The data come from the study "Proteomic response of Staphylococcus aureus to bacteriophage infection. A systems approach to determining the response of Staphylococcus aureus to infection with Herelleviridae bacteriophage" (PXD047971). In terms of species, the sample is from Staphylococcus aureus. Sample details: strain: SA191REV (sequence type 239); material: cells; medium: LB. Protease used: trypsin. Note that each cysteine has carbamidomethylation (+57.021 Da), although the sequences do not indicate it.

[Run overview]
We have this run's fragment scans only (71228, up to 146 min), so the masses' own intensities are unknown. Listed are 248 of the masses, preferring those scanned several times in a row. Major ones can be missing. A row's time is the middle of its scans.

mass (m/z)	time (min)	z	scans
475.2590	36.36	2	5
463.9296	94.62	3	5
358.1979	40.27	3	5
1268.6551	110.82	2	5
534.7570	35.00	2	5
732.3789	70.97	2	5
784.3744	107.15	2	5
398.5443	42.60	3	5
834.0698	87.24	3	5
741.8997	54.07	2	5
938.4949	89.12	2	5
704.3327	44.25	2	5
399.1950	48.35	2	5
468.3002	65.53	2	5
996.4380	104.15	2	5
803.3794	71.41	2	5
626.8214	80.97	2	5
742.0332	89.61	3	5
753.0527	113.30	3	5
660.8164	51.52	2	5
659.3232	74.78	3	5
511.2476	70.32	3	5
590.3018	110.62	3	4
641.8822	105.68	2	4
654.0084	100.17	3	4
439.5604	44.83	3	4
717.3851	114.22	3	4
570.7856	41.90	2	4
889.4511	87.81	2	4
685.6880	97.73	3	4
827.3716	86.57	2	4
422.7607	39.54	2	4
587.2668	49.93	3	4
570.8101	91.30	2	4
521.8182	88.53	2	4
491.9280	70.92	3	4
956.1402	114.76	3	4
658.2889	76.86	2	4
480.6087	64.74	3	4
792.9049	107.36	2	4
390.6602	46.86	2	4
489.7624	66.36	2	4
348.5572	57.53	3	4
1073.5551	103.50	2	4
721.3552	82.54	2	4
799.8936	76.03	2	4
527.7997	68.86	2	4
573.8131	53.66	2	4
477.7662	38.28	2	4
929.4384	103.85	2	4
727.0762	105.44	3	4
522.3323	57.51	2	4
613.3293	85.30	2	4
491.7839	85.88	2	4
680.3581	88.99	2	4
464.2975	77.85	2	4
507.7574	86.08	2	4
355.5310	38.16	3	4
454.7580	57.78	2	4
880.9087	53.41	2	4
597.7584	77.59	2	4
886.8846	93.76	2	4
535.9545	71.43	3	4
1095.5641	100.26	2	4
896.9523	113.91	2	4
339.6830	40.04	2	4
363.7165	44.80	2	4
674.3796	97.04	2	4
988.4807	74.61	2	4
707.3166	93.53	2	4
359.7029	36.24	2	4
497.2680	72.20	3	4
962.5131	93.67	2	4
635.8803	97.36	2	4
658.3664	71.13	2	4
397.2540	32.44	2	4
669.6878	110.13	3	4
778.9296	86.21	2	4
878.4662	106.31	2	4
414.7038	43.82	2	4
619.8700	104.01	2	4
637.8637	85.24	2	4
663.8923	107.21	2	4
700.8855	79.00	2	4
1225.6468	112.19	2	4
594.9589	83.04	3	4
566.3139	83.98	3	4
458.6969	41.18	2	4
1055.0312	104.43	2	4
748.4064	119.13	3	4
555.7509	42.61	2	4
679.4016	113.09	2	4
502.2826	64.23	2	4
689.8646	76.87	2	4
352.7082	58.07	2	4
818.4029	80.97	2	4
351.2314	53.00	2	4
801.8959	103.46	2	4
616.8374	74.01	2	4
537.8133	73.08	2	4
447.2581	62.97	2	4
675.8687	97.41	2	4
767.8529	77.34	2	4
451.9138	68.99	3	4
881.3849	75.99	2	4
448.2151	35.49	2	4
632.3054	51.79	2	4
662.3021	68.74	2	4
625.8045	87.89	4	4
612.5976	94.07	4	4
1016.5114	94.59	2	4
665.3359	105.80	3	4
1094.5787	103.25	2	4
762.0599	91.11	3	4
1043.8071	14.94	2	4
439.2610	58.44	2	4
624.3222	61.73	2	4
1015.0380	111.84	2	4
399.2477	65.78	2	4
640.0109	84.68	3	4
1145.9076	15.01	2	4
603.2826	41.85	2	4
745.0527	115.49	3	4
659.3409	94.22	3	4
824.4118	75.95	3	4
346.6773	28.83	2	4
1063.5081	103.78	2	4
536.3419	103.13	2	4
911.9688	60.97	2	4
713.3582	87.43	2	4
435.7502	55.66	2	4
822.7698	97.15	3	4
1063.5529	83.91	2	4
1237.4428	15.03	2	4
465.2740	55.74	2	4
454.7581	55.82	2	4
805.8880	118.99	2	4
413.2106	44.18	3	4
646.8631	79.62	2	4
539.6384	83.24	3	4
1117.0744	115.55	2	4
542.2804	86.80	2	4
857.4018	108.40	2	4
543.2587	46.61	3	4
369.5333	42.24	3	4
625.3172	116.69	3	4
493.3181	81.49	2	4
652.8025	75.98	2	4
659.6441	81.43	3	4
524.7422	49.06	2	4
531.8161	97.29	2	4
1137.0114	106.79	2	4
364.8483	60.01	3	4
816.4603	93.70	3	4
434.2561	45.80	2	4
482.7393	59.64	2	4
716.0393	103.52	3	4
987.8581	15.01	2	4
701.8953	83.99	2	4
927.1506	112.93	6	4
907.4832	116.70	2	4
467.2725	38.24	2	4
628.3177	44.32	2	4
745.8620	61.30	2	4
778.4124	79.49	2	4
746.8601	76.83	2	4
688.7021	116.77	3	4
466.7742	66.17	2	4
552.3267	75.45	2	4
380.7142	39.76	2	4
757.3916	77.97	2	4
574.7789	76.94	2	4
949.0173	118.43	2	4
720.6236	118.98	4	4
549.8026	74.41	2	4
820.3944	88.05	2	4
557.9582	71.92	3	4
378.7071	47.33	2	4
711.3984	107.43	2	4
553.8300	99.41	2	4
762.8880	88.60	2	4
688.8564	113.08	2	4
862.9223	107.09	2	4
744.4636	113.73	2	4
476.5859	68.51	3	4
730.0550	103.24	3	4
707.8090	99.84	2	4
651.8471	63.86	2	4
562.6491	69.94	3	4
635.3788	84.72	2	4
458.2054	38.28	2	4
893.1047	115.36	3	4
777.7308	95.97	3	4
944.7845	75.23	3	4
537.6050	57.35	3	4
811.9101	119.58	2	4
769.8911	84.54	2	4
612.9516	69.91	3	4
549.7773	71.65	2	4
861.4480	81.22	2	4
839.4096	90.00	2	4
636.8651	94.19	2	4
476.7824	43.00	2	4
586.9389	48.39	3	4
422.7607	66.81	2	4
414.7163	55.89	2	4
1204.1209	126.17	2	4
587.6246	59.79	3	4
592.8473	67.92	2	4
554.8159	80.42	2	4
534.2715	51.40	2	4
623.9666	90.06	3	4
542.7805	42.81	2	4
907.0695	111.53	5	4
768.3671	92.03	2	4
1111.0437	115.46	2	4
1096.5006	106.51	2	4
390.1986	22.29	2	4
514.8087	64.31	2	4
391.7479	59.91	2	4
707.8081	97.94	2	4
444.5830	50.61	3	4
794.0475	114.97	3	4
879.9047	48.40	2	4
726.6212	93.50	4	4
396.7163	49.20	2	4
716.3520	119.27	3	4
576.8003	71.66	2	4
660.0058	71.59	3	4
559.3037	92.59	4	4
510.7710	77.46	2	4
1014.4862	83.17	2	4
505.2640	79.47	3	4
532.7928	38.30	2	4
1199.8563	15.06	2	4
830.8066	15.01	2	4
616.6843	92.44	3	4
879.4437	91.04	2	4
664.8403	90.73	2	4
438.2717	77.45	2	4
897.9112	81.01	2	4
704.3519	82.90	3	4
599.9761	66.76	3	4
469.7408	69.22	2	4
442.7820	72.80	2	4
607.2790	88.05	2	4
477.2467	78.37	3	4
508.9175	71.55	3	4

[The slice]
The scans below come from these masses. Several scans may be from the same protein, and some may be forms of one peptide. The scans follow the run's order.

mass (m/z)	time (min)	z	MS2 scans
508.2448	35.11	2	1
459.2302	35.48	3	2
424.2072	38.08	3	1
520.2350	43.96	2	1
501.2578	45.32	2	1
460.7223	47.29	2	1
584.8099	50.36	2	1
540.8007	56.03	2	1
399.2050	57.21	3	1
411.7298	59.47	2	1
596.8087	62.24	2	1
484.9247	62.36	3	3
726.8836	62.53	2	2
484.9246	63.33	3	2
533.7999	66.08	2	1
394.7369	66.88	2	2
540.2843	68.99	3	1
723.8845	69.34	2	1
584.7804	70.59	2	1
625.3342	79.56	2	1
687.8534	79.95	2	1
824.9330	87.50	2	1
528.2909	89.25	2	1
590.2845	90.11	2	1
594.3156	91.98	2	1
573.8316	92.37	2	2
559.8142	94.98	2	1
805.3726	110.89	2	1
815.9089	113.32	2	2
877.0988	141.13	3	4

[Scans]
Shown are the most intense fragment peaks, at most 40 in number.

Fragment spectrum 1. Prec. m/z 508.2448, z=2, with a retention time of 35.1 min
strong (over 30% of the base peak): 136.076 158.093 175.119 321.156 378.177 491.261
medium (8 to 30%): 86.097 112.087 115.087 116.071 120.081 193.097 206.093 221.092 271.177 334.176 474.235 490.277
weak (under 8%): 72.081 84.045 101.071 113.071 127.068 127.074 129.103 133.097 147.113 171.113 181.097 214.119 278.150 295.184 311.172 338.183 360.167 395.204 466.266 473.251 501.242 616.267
Putative peptide: TGQLDNPDR, probability 90%
From: Probable malate:quinone oxidoreductase 1 (mqo1, P65421)
Peak identities:
immonium Q-17	84.045
immonium L/I	86.097
immonium Q	101.071
immonium R-17	112.087
y1-17	158.093
y1	175.119
y4	501.242
y5	616.267

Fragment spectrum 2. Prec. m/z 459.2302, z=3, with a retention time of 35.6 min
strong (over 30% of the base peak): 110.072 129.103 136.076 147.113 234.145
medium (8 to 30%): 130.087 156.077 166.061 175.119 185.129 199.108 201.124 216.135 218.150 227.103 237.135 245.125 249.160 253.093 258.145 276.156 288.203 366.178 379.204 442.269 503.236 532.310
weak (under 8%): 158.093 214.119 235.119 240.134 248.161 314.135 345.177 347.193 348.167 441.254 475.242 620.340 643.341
Putative peptide: YLHDIHHPESK, probability 60%; or another sequence or form, probability 40%
From: Nicotinamidase (rutB, A0A380DUX4), if the peptide is right
Peak identities:
immonium H	110.072
y1-18	129.103
y1-17	130.087
immonium Y	136.076
y1	147.113
PE-28 internal	199.108
y2-18	216.135
PE internal	227.103
y2	234.145
HP internal	235.119
a2	249.160
HD internal	253.093
PES internal	314.135
y3-18	345.177
LHD internal	366.178
HDIH internal	503.236

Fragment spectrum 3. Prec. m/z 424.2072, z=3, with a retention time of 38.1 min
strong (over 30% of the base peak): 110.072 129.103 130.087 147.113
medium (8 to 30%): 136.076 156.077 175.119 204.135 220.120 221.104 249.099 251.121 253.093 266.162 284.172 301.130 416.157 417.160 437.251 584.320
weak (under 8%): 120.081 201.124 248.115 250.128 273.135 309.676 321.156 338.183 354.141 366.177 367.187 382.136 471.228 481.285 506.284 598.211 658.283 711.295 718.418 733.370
Putative peptide: LTDHEDLYHK, probability 99%
From: Probable malate:quinone oxidoreductase 1 (mqo1, P65421)
Peak identities:
immonium H	110.072
y1-18	129.103
y1-17	130.087
immonium Y	136.076
y1	147.113
y2-18	266.162
y2	284.172
TDH internal	354.141
DHE internal	382.136
y7^2+	471.228
b6	711.295

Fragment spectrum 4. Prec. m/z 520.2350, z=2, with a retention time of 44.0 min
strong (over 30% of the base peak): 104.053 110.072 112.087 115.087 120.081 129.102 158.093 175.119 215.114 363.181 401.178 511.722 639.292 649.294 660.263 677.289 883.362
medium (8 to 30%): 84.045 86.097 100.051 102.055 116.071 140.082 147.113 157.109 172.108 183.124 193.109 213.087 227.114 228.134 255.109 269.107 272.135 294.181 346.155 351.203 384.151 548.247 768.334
Putative peptide: RDEFEMGR, probability 99%
From: Aminomethyltransferase (gcvT, P64224)
Peak identities:
immonium E-18	84.045
immonium E	102.055
immonium M	104.053
immonium R-17	112.087
immonium F	120.081
y1-18	157.109
y1-17	158.093
y1	175.119
y2-17	215.114
b2-17	255.109
b2	272.135
y3-17	346.155
y3	363.181
b3-17	384.151
b3	401.178
parent-17^2+	511.722
b4	548.247
y5	639.292
a5	649.294
b5-17	660.263
b5	677.289
y6	768.334
y7	883.362

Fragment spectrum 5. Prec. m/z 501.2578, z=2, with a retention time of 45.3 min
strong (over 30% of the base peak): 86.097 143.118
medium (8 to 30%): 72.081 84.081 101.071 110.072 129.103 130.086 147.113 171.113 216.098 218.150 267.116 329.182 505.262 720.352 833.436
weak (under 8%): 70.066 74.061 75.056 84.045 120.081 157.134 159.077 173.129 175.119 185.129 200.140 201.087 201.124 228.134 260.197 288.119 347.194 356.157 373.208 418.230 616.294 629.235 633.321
Putative peptide: TGSHMDLIK, probability 99%
From: Probable malate:quinone oxidoreductase 1 (mqo1, P65421)
Peak identities:
a1	74.061
immonium K-17	84.081
immonium L/I	86.097
immonium H	110.072
y1-18	129.103
y1-17	130.086
y1	147.113
b2	159.077
y2	260.197
b6	629.235

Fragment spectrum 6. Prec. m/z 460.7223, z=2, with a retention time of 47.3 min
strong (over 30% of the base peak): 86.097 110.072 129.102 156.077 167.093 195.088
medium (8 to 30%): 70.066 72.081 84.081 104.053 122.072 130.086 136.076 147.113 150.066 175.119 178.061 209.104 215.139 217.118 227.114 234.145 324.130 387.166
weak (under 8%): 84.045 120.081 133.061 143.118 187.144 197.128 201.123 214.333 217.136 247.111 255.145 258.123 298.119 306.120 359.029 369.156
Putative peptide: GHEWALAH, probability 90%
From: Nicotinamidase (rutB, A0A380DUX4)
Peak identities:
immonium E-18	84.045
immonium L/I	86.097
immonium H	110.072
y1	156.077
a2	167.093
b2	195.088
y2-18	209.104
y2	227.114
WA internal	258.123
b3-18	306.120
b3	324.130
EWA-18 internal	369.156
EWA internal	387.166

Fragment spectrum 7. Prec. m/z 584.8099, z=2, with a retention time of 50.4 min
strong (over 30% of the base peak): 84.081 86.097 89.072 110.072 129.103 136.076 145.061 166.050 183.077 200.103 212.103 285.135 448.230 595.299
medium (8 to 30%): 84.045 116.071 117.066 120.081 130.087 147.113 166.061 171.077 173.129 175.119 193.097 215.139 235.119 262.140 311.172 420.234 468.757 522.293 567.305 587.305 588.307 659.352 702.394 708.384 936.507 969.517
Putative peptide: AQPNVHFIDK, probability 99%
From: Nicotinamidase (rutB, A0A380DUX4)
Peak identities:
immonium Q-17	84.045
immonium K-17	84.081
immonium L/I	86.097
immonium H	110.072
immonium F	120.081
y1-18	129.103
y1-17	130.087
y1	147.113
b2-17	183.077
b2	200.103
y2	262.140
PNV internal	311.172
PNVH internal	448.230
y4	522.293
PNVHF internal	595.299
y5	659.352
PNVHFI internal	708.384
y8	969.517

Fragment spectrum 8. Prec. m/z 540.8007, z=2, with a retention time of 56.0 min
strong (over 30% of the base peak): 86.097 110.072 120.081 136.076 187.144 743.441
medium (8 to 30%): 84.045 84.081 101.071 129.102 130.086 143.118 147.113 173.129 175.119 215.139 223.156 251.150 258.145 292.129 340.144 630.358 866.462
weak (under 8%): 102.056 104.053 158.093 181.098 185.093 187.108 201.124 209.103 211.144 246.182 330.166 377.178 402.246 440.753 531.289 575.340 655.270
Putative peptide: TLYQSEIVK, probability 99%
From: tRNA pseudouridine synthase A (truA, P65848)
Peak identities:
immonium E-18	84.045
immonium K-17	84.081
immonium L/I	86.097
immonium Q	101.071
immonium E	102.056
y1-18	129.102
y1-17	130.086
immonium Y	136.076
y1	147.113
a2	187.144
b2	215.139
y2	246.182
SEI internal	330.166
y5	575.340
y7	866.462

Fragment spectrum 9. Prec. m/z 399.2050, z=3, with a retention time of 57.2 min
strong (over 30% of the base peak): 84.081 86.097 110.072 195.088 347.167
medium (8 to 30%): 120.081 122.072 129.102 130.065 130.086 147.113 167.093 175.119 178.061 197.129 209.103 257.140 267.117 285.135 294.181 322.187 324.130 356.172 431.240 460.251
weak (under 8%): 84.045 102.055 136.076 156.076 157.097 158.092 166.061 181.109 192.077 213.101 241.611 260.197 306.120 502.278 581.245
Relative to scan 6, the neutral mass is about 275.16 Da heavier. The peaks in common include scan 6's b2 and b3. Moved by the same mass: that scan's y1 to 431.240 (y3 here), y2 to 502.278 (y4 here).
Putative peptide: GHEWALAHFK, probability 99%
From: Nicotinamidase (rutB, A0A380DUX4)
Peak identities:
immonium E-18	84.045
immonium K-17	84.081
immonium L/I	86.097
immonium E	102.055
immonium H	110.072
immonium F	120.081
y1-18	129.102
y1-17	130.086
y1	147.113
a2	167.093
AH-28 internal	181.109
b2	195.088
AH internal	209.103
HF-28 internal	257.140
HF internal	285.135
y2	294.181
b3-18	306.120
LAH internal	322.187
b3	324.130
AHF internal	356.172
y3	431.240
y4	502.278
b5	581.245

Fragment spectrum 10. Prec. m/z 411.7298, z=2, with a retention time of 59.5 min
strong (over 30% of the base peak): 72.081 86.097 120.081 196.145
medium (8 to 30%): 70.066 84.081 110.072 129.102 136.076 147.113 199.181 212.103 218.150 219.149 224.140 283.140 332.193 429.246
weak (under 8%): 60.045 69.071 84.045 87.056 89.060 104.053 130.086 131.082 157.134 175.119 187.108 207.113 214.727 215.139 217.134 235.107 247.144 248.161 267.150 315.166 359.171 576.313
Putative peptide: VFFPNAK, probability 99%
From: Probable malate:quinone oxidoreductase 1 (mqo1, P65421)
Peak identities:
immonium P	70.066
immonium V	72.081
immonium K-17	84.081
immonium N	87.056
immonium F	120.081
y1-18	129.102
y1-17	130.086
y1	147.113
PN internal	212.103
y2	218.150
a2	219.149
b2	247.144
PNA internal	283.140
y3-17	315.166
y3	332.193
FPN internal	359.171
y4	429.246
y5	576.313

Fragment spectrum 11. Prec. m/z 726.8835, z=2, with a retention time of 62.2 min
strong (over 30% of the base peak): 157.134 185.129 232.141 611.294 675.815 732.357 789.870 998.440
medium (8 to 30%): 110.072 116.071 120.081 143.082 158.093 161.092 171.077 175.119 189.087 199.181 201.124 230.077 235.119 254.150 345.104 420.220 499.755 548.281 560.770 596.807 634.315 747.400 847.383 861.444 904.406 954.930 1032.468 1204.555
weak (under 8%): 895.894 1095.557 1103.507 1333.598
Putative peptide: LFPPHNIVDTSGR, probability 99%
From: Nicotinamidase (rutB, A0A380DUX4)
Peak identities:
immonium H	110.072
immonium F	120.081
y1-17	158.093
y1	175.119
y2	232.141
y4	420.220
y9^2+	499.755
y10^2+	548.281
y11^2+	596.807
y6	634.315
y7	747.400
y8	861.444
y10	1095.557

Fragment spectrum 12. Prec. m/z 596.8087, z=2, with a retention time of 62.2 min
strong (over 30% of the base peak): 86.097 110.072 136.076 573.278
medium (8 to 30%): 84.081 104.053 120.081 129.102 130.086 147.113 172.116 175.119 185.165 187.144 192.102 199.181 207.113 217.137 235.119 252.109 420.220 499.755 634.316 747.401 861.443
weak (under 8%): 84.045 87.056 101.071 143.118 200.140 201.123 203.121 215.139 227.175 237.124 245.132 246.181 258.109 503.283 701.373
Relative to scan 11, the neutral mass is about 260.15 Da lighter. The peaks in common include scan 11's y1, y4, y6, y7, y8 and y9^2+.
Putative peptide: PPHNIVDTSGR, probability 99%
From: Nicotinamidase (rutB, A0A380DUX4)
Peak identities:
immonium L/I	86.097
immonium N	87.056
immonium H	110.072
y1	175.119
y4	420.220
y9^2+	499.755
y6	634.316
y7	747.401
y8	861.443

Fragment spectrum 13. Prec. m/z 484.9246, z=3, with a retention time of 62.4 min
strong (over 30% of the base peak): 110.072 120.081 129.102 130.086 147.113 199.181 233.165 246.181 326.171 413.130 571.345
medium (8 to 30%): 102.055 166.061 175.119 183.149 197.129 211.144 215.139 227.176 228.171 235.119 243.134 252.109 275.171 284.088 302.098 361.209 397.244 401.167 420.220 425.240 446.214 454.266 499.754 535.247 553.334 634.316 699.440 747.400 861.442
Same neutral mass as scan 11, in a different charge state and at about the same time. The peaks in common include scan 11's y1, y4, y6, y7, y8 and y9^2+.
Putative peptide: LFPPHNIVDTSGR, probability 99%
From: Nicotinamidase (rutB, A0A380DUX4)
Peak identities:
immonium H	110.072
immonium F	120.081
y1	175.119
a2	233.165
y4	420.220
PPHN internal	446.214
y9^2+	499.754
y5	535.247
y6	634.316
y7	747.400
y8	861.442

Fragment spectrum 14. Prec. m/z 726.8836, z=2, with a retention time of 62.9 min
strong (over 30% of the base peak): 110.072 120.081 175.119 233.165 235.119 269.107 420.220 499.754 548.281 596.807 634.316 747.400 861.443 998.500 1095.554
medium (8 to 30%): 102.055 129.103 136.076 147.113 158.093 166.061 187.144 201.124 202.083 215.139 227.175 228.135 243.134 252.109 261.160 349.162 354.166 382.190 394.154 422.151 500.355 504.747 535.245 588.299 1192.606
The same precursor as scan 11. Shared peaks include scan 11's y4, y6, y7, y8, y9^2+, y10, y10^2+ and y11^2+.
Putative peptide: LFPPHNIVDTSGR, probability 99%
From: Nicotinamidase (rutB, A0A380DUX4)
Peak identities:
immonium H	110.072
immonium F	120.081
y1-17	158.093
y1	175.119
NI internal	228.135
a2	233.165
PH internal	235.119
HN internal	252.109
b2	261.160
PHN internal	349.162
y4	420.220
y9^2+	499.754
y5	535.245
y10^2+	548.281
y11-17^2+	588.299
y11^2+	596.807
y6	634.316
y7	747.400
y8	861.443
y9	998.500
y10	1095.554
y11	1192.606

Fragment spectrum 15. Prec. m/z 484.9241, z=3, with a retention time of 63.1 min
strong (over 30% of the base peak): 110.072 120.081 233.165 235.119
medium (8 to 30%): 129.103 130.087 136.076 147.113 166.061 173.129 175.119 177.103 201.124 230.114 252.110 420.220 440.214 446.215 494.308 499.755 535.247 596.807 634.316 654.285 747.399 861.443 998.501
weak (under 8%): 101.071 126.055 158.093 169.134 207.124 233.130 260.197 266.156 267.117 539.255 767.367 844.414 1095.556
The same precursor as scan 13. Recurring here: that scan's y1, y4, y5, y6, y7, y8 and y9^2+.
Putative peptide: LFPPHNIVDTSGR, probability 99%
From: Nicotinamidase (rutB, A0A380DUX4)
Peak identities:
immonium H	110.072
immonium F	120.081
y1-17	158.093
y1	175.119
PH-28 internal	207.124
a2	233.165
PH internal	235.119
HN internal	252.110
y4	420.220
PPHN internal	446.215
y9^2+	499.755
y5	535.247
y11^2+	596.807
y6	634.316
y7	747.399
y8-17	844.414
y8	861.443
y9	998.501
y10	1095.556

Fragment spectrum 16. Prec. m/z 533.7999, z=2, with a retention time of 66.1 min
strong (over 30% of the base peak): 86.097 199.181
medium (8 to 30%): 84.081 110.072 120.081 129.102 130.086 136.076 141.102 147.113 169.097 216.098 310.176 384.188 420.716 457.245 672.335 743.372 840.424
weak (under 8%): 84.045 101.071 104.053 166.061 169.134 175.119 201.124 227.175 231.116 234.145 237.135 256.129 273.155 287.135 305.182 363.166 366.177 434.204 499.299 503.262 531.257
Putative peptide: ILPASQFYK, probability 99%
From: Peptide methionine sulfoxide reductase MsrA 1 (msrA1, P0A081)
Peak identities:
immonium Q-17	84.045
immonium K-17	84.081
immonium L/I	86.097
immonium Q	101.071
immonium F	120.081
y1-18	129.102
y1-17	130.086
immonium Y	136.076
PA-28 internal	141.102
y1	147.113
PA internal	169.097
a2	199.181
SQ internal	216.098
b2	227.175
PAS internal	256.129
ASQ internal	287.135
y2	310.176
SQF internal	363.166
PASQ internal	384.188
y7^2+	420.716
ASQF internal	434.204
y3	457.245
PASQF internal	531.257
y5	672.335
y6	743.372
y7	840.424

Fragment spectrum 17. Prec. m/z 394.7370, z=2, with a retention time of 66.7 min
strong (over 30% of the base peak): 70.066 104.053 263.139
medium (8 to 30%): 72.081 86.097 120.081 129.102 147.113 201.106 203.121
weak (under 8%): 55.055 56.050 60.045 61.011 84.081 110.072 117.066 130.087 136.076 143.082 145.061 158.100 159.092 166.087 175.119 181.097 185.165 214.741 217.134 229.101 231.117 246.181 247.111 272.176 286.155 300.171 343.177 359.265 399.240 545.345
Putative peptide: SGVWLVK, probability 98%
From: a variant or close relative of Probable malate:quinone oxidoreductase 1 (mqo1, P65421)
Peak identities:
a1	60.045
immonium V	72.081
immonium K-17	84.081
immonium L/I	86.097
a2	117.066
y1-18	129.102
y1-17	130.087
b2	145.061
y1	147.113
immonium W	159.092
y2	246.181
GVW internal	343.177
y3	359.265
VWL internal	399.240
y4	545.345

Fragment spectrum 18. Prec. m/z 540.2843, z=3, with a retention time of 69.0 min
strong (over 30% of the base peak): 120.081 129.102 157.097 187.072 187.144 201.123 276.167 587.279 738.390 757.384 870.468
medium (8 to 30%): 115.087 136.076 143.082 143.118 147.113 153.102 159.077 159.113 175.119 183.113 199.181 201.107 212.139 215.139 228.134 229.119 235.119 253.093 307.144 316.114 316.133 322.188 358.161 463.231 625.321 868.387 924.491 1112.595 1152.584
Putative peptide: AAVGAPPMSVPHLDTR, probability 90%
From: Probable malate:quinone oxidoreductase 1 (mqo1, P65421)
Peak identities:
a2	115.087
b2	143.082
y1	175.119
AVG internal	228.134
y2	276.167
PMS internal	316.133
PHLD internal	463.231
y11^2+	625.321
y6	738.390
y8	924.491
y10	1152.584

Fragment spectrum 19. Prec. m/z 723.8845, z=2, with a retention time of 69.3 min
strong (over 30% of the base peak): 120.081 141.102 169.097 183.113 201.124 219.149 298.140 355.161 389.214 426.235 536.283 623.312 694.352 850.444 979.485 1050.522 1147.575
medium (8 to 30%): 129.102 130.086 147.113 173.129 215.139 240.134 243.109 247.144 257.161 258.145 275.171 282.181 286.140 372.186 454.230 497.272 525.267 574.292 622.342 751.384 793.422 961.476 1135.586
Putative peptide: ISVPAEGVASFNQK, probability 99%
From: Nicotinamidase (rutB, A0A380DUX4)
Peak identities:
immonium F	120.081
y1-18	129.102
y1-17	130.086
PA-28 internal	141.102
y1	147.113
PA internal	169.097
a2	173.129
b2-18	183.113
b2	201.124
NQ internal	243.109
y2-18	257.161
y2-17	258.145
y2	275.171
b3-18	282.181
EGV internal	286.140
PAE internal	298.140
PAEG internal	355.161
y3-17	372.186
y3	389.214
PAEGV internal	454.230
PAEGVA internal	525.267
y4	536.283
y11^2+	574.292
y5	623.312
y6	694.352
y7	793.422
y8	850.444
y9-18	961.476
y9	979.485
y10	1050.522
y11	1147.575

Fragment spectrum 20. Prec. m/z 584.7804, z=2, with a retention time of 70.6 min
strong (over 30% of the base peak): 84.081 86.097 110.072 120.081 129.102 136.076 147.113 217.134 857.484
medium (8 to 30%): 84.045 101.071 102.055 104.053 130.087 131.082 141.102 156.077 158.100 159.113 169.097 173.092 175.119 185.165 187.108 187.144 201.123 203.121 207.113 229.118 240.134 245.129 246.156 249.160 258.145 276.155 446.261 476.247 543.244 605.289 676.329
Putative peptide: PFDTFDGIEK, probability 75%; or another sequence or form, probability 25%
From: Peptide methionine sulfoxide reductase MsrA 1 (msrA1, P0A081), if the peptide is right
Peak identities:
immonium E-18	84.045
immonium K-17	84.081
immonium L/I	86.097
immonium E	102.055
immonium F	120.081
y1-18	129.102
y1-17	130.087
y1	147.113
a2	217.134
b2	245.129
y2-18	258.145
y2	276.155
y4	446.261

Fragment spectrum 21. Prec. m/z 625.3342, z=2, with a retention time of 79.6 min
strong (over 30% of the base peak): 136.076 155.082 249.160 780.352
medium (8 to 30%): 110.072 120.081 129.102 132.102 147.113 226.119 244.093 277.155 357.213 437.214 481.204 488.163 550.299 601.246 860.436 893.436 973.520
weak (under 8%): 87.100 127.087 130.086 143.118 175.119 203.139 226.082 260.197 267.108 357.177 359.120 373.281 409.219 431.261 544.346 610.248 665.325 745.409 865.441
Putative peptide: IYLDENELLK, probability 90%
From: tRNA pseudouridine synthase A (truA, P65848)
Peak identities:
y1-18	129.102
y1-17	130.086
immonium Y	136.076
y1	147.113
EN-18 internal	226.082
EN internal	244.093
a2	249.160
y2	260.197
b2	277.155
NEL internal	357.177
DEN internal	359.120
y3	373.281
DENE internal	488.163
y6	745.409
y7	860.436
y8	973.520

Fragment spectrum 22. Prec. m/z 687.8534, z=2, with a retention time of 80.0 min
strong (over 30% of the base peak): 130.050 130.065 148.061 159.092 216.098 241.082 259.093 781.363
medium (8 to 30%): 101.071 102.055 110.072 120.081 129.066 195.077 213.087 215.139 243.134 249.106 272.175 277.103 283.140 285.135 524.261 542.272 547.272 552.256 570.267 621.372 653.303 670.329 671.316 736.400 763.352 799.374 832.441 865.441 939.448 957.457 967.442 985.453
Putative peptide: PGQNIEDFIVSR, probability 80%; or another sequence or form, probability 20%
From: Nicotinamidase (rutB, A0A380DUX4), if the peptide is right
Peak identities:
immonium Q	101.071
immonium E	102.055
immonium F	120.081
b3	283.140
y5	621.372
y6	736.400
y7	865.441

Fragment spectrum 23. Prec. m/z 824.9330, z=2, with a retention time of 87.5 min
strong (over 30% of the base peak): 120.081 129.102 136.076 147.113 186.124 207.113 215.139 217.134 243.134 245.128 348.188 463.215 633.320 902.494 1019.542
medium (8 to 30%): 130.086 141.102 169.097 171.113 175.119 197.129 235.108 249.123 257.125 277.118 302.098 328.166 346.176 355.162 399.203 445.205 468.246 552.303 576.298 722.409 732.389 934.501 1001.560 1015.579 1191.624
Putative peptide: NVPFTAPAEGLYLEK, probability 90%
From: tRNA pseudouridine synthase A (truA, P65848)
Peak identities:
immonium F	120.081
y1-18	129.102
y1-17	130.086
immonium Y	136.076
y1	147.113
a2	186.124
PFT-18 internal	328.166
PFT internal	346.176
PAEG internal	355.162
PAEGL internal	468.246
y4	552.303
y6	722.409
y9	1019.542
y11	1191.624

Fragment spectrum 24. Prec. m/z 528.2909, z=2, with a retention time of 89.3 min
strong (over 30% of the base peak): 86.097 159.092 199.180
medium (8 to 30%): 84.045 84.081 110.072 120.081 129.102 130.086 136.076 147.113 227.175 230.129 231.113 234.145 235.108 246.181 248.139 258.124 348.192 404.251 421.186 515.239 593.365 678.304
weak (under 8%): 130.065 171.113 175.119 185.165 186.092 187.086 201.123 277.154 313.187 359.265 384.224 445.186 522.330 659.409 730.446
Putative peptide: QFWAYLVK as its M+1 isotope, probability 99%
From: Probable malate:quinone oxidoreductase 1 (mqo1, P65421)
Peak identities:
immonium Q-17	84.045
immonium K-17	84.081
immonium L/I	86.097
immonium F	120.081
y1-18	129.102
y1-17	130.086
immonium Y	136.076
y1	147.113
immonium W	159.092
AY internal	235.108
y2	246.181
a2	248.139
b2-18	258.124
YL internal	277.154
AYL internal	348.192
y3	359.265
WAY internal	421.186
b3-17	445.186
b4-18	515.239
y4	522.330
y5	593.365
b5-18	678.304

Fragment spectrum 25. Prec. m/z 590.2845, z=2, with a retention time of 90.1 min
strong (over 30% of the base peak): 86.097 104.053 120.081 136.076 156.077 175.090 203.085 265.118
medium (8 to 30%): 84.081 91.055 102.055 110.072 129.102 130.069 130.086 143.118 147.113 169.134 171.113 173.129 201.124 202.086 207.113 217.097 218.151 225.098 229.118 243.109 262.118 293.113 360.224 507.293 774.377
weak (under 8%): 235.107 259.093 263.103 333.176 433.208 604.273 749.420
Putative peptide: YEIGLFDVSH, probability 98%
From: Aminomethyltransferase (gcvT, P64224)
Peak identities:
immonium L/I	86.097
immonium E	102.055
immonium H	110.072
immonium F	120.081
immonium Y	136.076
IG-28 internal	143.118
y1	156.077
IG internal	171.113
y2-18	225.098
FD-28 internal	235.107
y2	243.109
FD internal	263.103
a2	265.118
b2	293.113
GLFD internal	433.208
y5	604.273
y7	774.377

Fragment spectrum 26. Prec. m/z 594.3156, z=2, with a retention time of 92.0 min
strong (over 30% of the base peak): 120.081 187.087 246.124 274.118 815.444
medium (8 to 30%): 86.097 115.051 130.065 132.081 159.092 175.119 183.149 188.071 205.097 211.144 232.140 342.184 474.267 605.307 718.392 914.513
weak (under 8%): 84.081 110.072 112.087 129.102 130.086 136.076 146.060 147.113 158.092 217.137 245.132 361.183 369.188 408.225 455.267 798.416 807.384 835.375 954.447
Putative peptide: SWVPLMIEGR, probability 99%
From: Probable malate:quinone oxidoreductase 1 (mqo1, P65421)
Peak identities:
immonium L/I	86.097
immonium R-17	112.087
y1-17	158.092
immonium W	159.092
y1	175.119
PL-28 internal	183.149
PL internal	211.144
LM-28 internal	217.137
y2	232.140
LM internal	245.132
a2	246.124
b2	274.118
PLM internal	342.184
y3	361.183
y7^2+	408.225
PLMI internal	455.267
y4	474.267
y5	605.307
y6	718.392
y7-17	798.416
y7	815.444
y8	914.513

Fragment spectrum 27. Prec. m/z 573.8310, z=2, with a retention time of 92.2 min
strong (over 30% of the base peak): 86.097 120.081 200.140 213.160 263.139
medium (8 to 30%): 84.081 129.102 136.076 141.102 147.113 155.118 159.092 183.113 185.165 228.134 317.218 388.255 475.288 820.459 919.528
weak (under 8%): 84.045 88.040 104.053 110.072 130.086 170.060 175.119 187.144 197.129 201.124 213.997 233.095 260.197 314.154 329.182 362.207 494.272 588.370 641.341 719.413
Putative peptide: NIVTMLSAGIK, probability 99%
From: Probable malate:quinone oxidoreductase 1 (mqo1, P65421)
Peak identities:
immonium K-17	84.081
immonium L/I	86.097
immonium M	104.053
y1-18	129.102
y1-17	130.086
y1	147.113
VT-18 internal	183.113
IV-28 internal	185.165
a2	200.140
VT internal	201.124
IV internal	213.160
b2	228.134
TM internal	233.095
y2	260.197
y3	317.218
LSAG internal	329.182
y4	388.255
y5	475.288
y6	588.370
y7	719.413
y8	820.459
y9	919.528

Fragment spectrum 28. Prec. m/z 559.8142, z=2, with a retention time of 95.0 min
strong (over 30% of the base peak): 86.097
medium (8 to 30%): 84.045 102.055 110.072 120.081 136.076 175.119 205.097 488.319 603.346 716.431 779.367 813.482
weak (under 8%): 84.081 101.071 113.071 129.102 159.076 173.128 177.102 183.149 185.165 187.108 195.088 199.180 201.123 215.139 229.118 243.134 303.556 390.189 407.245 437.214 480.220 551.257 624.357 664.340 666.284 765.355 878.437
Putative peptide: FGTPLDSLLR, probability 99%
From: Nicotinamidase (rutB, A0A380DUX4)
Peak identities:
immonium L/I	86.097
immonium F	120.081
GT internal	159.076
SL-28 internal	173.128
y1	175.119
a2	177.102
SL internal	201.123
b2	205.097
LD internal	229.118
y7^2+	407.245
y4	488.319
y5	603.346
y6	716.431
y7	813.482

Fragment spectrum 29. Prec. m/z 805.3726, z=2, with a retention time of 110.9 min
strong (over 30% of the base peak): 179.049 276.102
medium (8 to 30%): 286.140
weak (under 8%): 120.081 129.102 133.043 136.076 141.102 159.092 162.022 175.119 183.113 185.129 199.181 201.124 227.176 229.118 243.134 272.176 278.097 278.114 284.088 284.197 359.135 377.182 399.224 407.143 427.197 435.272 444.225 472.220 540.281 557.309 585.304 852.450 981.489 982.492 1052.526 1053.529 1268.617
Putative peptide: IWDGLLEYNVMPC, probability 70%; or another sequence or form, probability 30%
From: Aminomethyltransferase (gcvT, P64224), if the peptide is right
Peak identities:
immonium C(cam)	133.043
immonium Y	136.076
immonium W	159.092
y1	179.049
LL-28 internal	199.181
LL internal	227.176
LE internal	243.134
a2	272.176
y2	276.102
YN internal	278.114
GLL internal	284.197
DGL internal	286.140
WDG internal	359.135
YNV internal	377.182
DGLL internal	399.224
y3	407.143
a4	444.225
b4	472.220
a5	557.309
b5	585.304

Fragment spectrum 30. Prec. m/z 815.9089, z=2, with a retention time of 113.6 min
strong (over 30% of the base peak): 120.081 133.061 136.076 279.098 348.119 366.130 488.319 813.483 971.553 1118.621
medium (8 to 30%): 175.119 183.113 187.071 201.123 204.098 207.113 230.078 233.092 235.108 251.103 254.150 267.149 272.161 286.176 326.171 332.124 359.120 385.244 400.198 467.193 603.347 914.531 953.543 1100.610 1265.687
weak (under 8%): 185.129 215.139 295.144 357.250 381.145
Relative to scan 28, this peptide measures about 512.19 Da heavier. Recurring here: that scan's y1, y4, y5 and y7.
Putative peptide: YDSFFGTPLDSLLR, probability 99%
From: Nicotinamidase (rutB, A0A380DUX4)
Peak identities:
immonium F	120.081
immonium Y	136.076
y1	175.119
SL-18 internal	183.113
SL internal	201.123
SF-28 internal	207.113
SF internal	235.108
a2	251.103
FF-28 internal	267.149
b2	279.098
FF internal	295.144
PLD internal	326.171
b3-18	348.119
b3	366.130
y4	488.319
y5	603.347
y7	813.483
y8	914.531
y9-18	953.543
y9	971.553
y10-18	1100.610
y10	1118.621
y11	1265.687

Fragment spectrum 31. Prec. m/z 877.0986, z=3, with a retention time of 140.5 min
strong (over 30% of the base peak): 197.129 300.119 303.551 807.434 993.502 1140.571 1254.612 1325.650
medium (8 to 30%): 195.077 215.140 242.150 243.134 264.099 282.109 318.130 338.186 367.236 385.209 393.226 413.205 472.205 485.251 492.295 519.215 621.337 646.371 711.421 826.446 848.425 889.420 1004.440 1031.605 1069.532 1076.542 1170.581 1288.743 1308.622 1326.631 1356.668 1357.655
Putative peptide: not identified

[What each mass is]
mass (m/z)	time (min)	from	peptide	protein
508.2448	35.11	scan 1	TGQLDNPDR	mqo1
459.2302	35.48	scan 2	YLHDIHHPESK (uncertain)	rutB, if the peptide is right
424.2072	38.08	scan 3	LTDHEDLYHK	mqo1
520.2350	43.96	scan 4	RDEFEMGR	gcvT
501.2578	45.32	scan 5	TGSHMDLIK	mqo1
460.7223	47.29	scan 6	GHEWALAH	rutB
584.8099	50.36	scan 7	AQPNVHFIDK	rutB
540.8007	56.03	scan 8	TLYQSEIVK	truA
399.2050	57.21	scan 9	GHEWALAHFK	rutB
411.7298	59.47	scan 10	VFFPNAK	mqo1
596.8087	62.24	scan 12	PPHNIVDTSGR	rutB
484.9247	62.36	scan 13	LFPPHNIVDTSGR	rutB
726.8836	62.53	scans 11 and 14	LFPPHNIVDTSGR	rutB
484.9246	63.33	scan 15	LFPPHNIVDTSGR	rutB
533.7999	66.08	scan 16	ILPASQFYK	msrA1
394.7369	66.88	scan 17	SGVWLVK	a variant or close relative of mqo1
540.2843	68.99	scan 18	AAVGAPPMSVPHLDTR	mqo1
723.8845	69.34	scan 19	ISVPAEGVASFNQK	rutB
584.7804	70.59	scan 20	PFDTFDGIEK (uncertain)	msrA1, if the peptide is right
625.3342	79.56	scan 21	IYLDENELLK	truA
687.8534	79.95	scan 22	PGQNIEDFIVSR (uncertain)	rutB, if the peptide is right
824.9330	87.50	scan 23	NVPFTAPAEGLYLEK	truA
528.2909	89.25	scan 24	QFWAYLVK as its M+1 isotope	mqo1
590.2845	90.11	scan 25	YEIGLFDVSH	gcvT
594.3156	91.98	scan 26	SWVPLMIEGR	mqo1
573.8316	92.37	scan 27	NIVTMLSAGIK	mqo1
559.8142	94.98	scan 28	FGTPLDSLLR	rutB
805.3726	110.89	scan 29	IWDGLLEYNVMPC (uncertain)	gcvT, if the peptide is right
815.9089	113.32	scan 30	YDSFFGTPLDSLLR	rutB
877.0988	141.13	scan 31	unlabelled	-

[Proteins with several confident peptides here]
- Scans 1, 3, 5, 10, 17, 18, 24, 26 and 27: 9 peptides of Probable malate:quinone oxidoreductase 1 (mqo1, P65421) or of its close relatives.
- Scans 4 and 25: 2 peptides of Aminomethyltransferase (gcvT, P64224). These scans cover residues 45-54 and 333-340 of its 363 residues. Scan 29 may belong here too.
- Scans 6, 7, 9, 11, 12, 13, 14, 15, 19, 28 and 30: 8 peptides of Nicotinamidase (rutB, A0A380DUX4). These scans cover residues 68-80, 95-104, 107-120 and 152-175 of its 203 residues. Scans 2 and 22 may belong here too.
- Scans 8, 21 and 23: 3 peptides of tRNA pseudouridine synthase A (truA, P65848). These scans cover residues 168-176 and 226-250 of its 267 residues.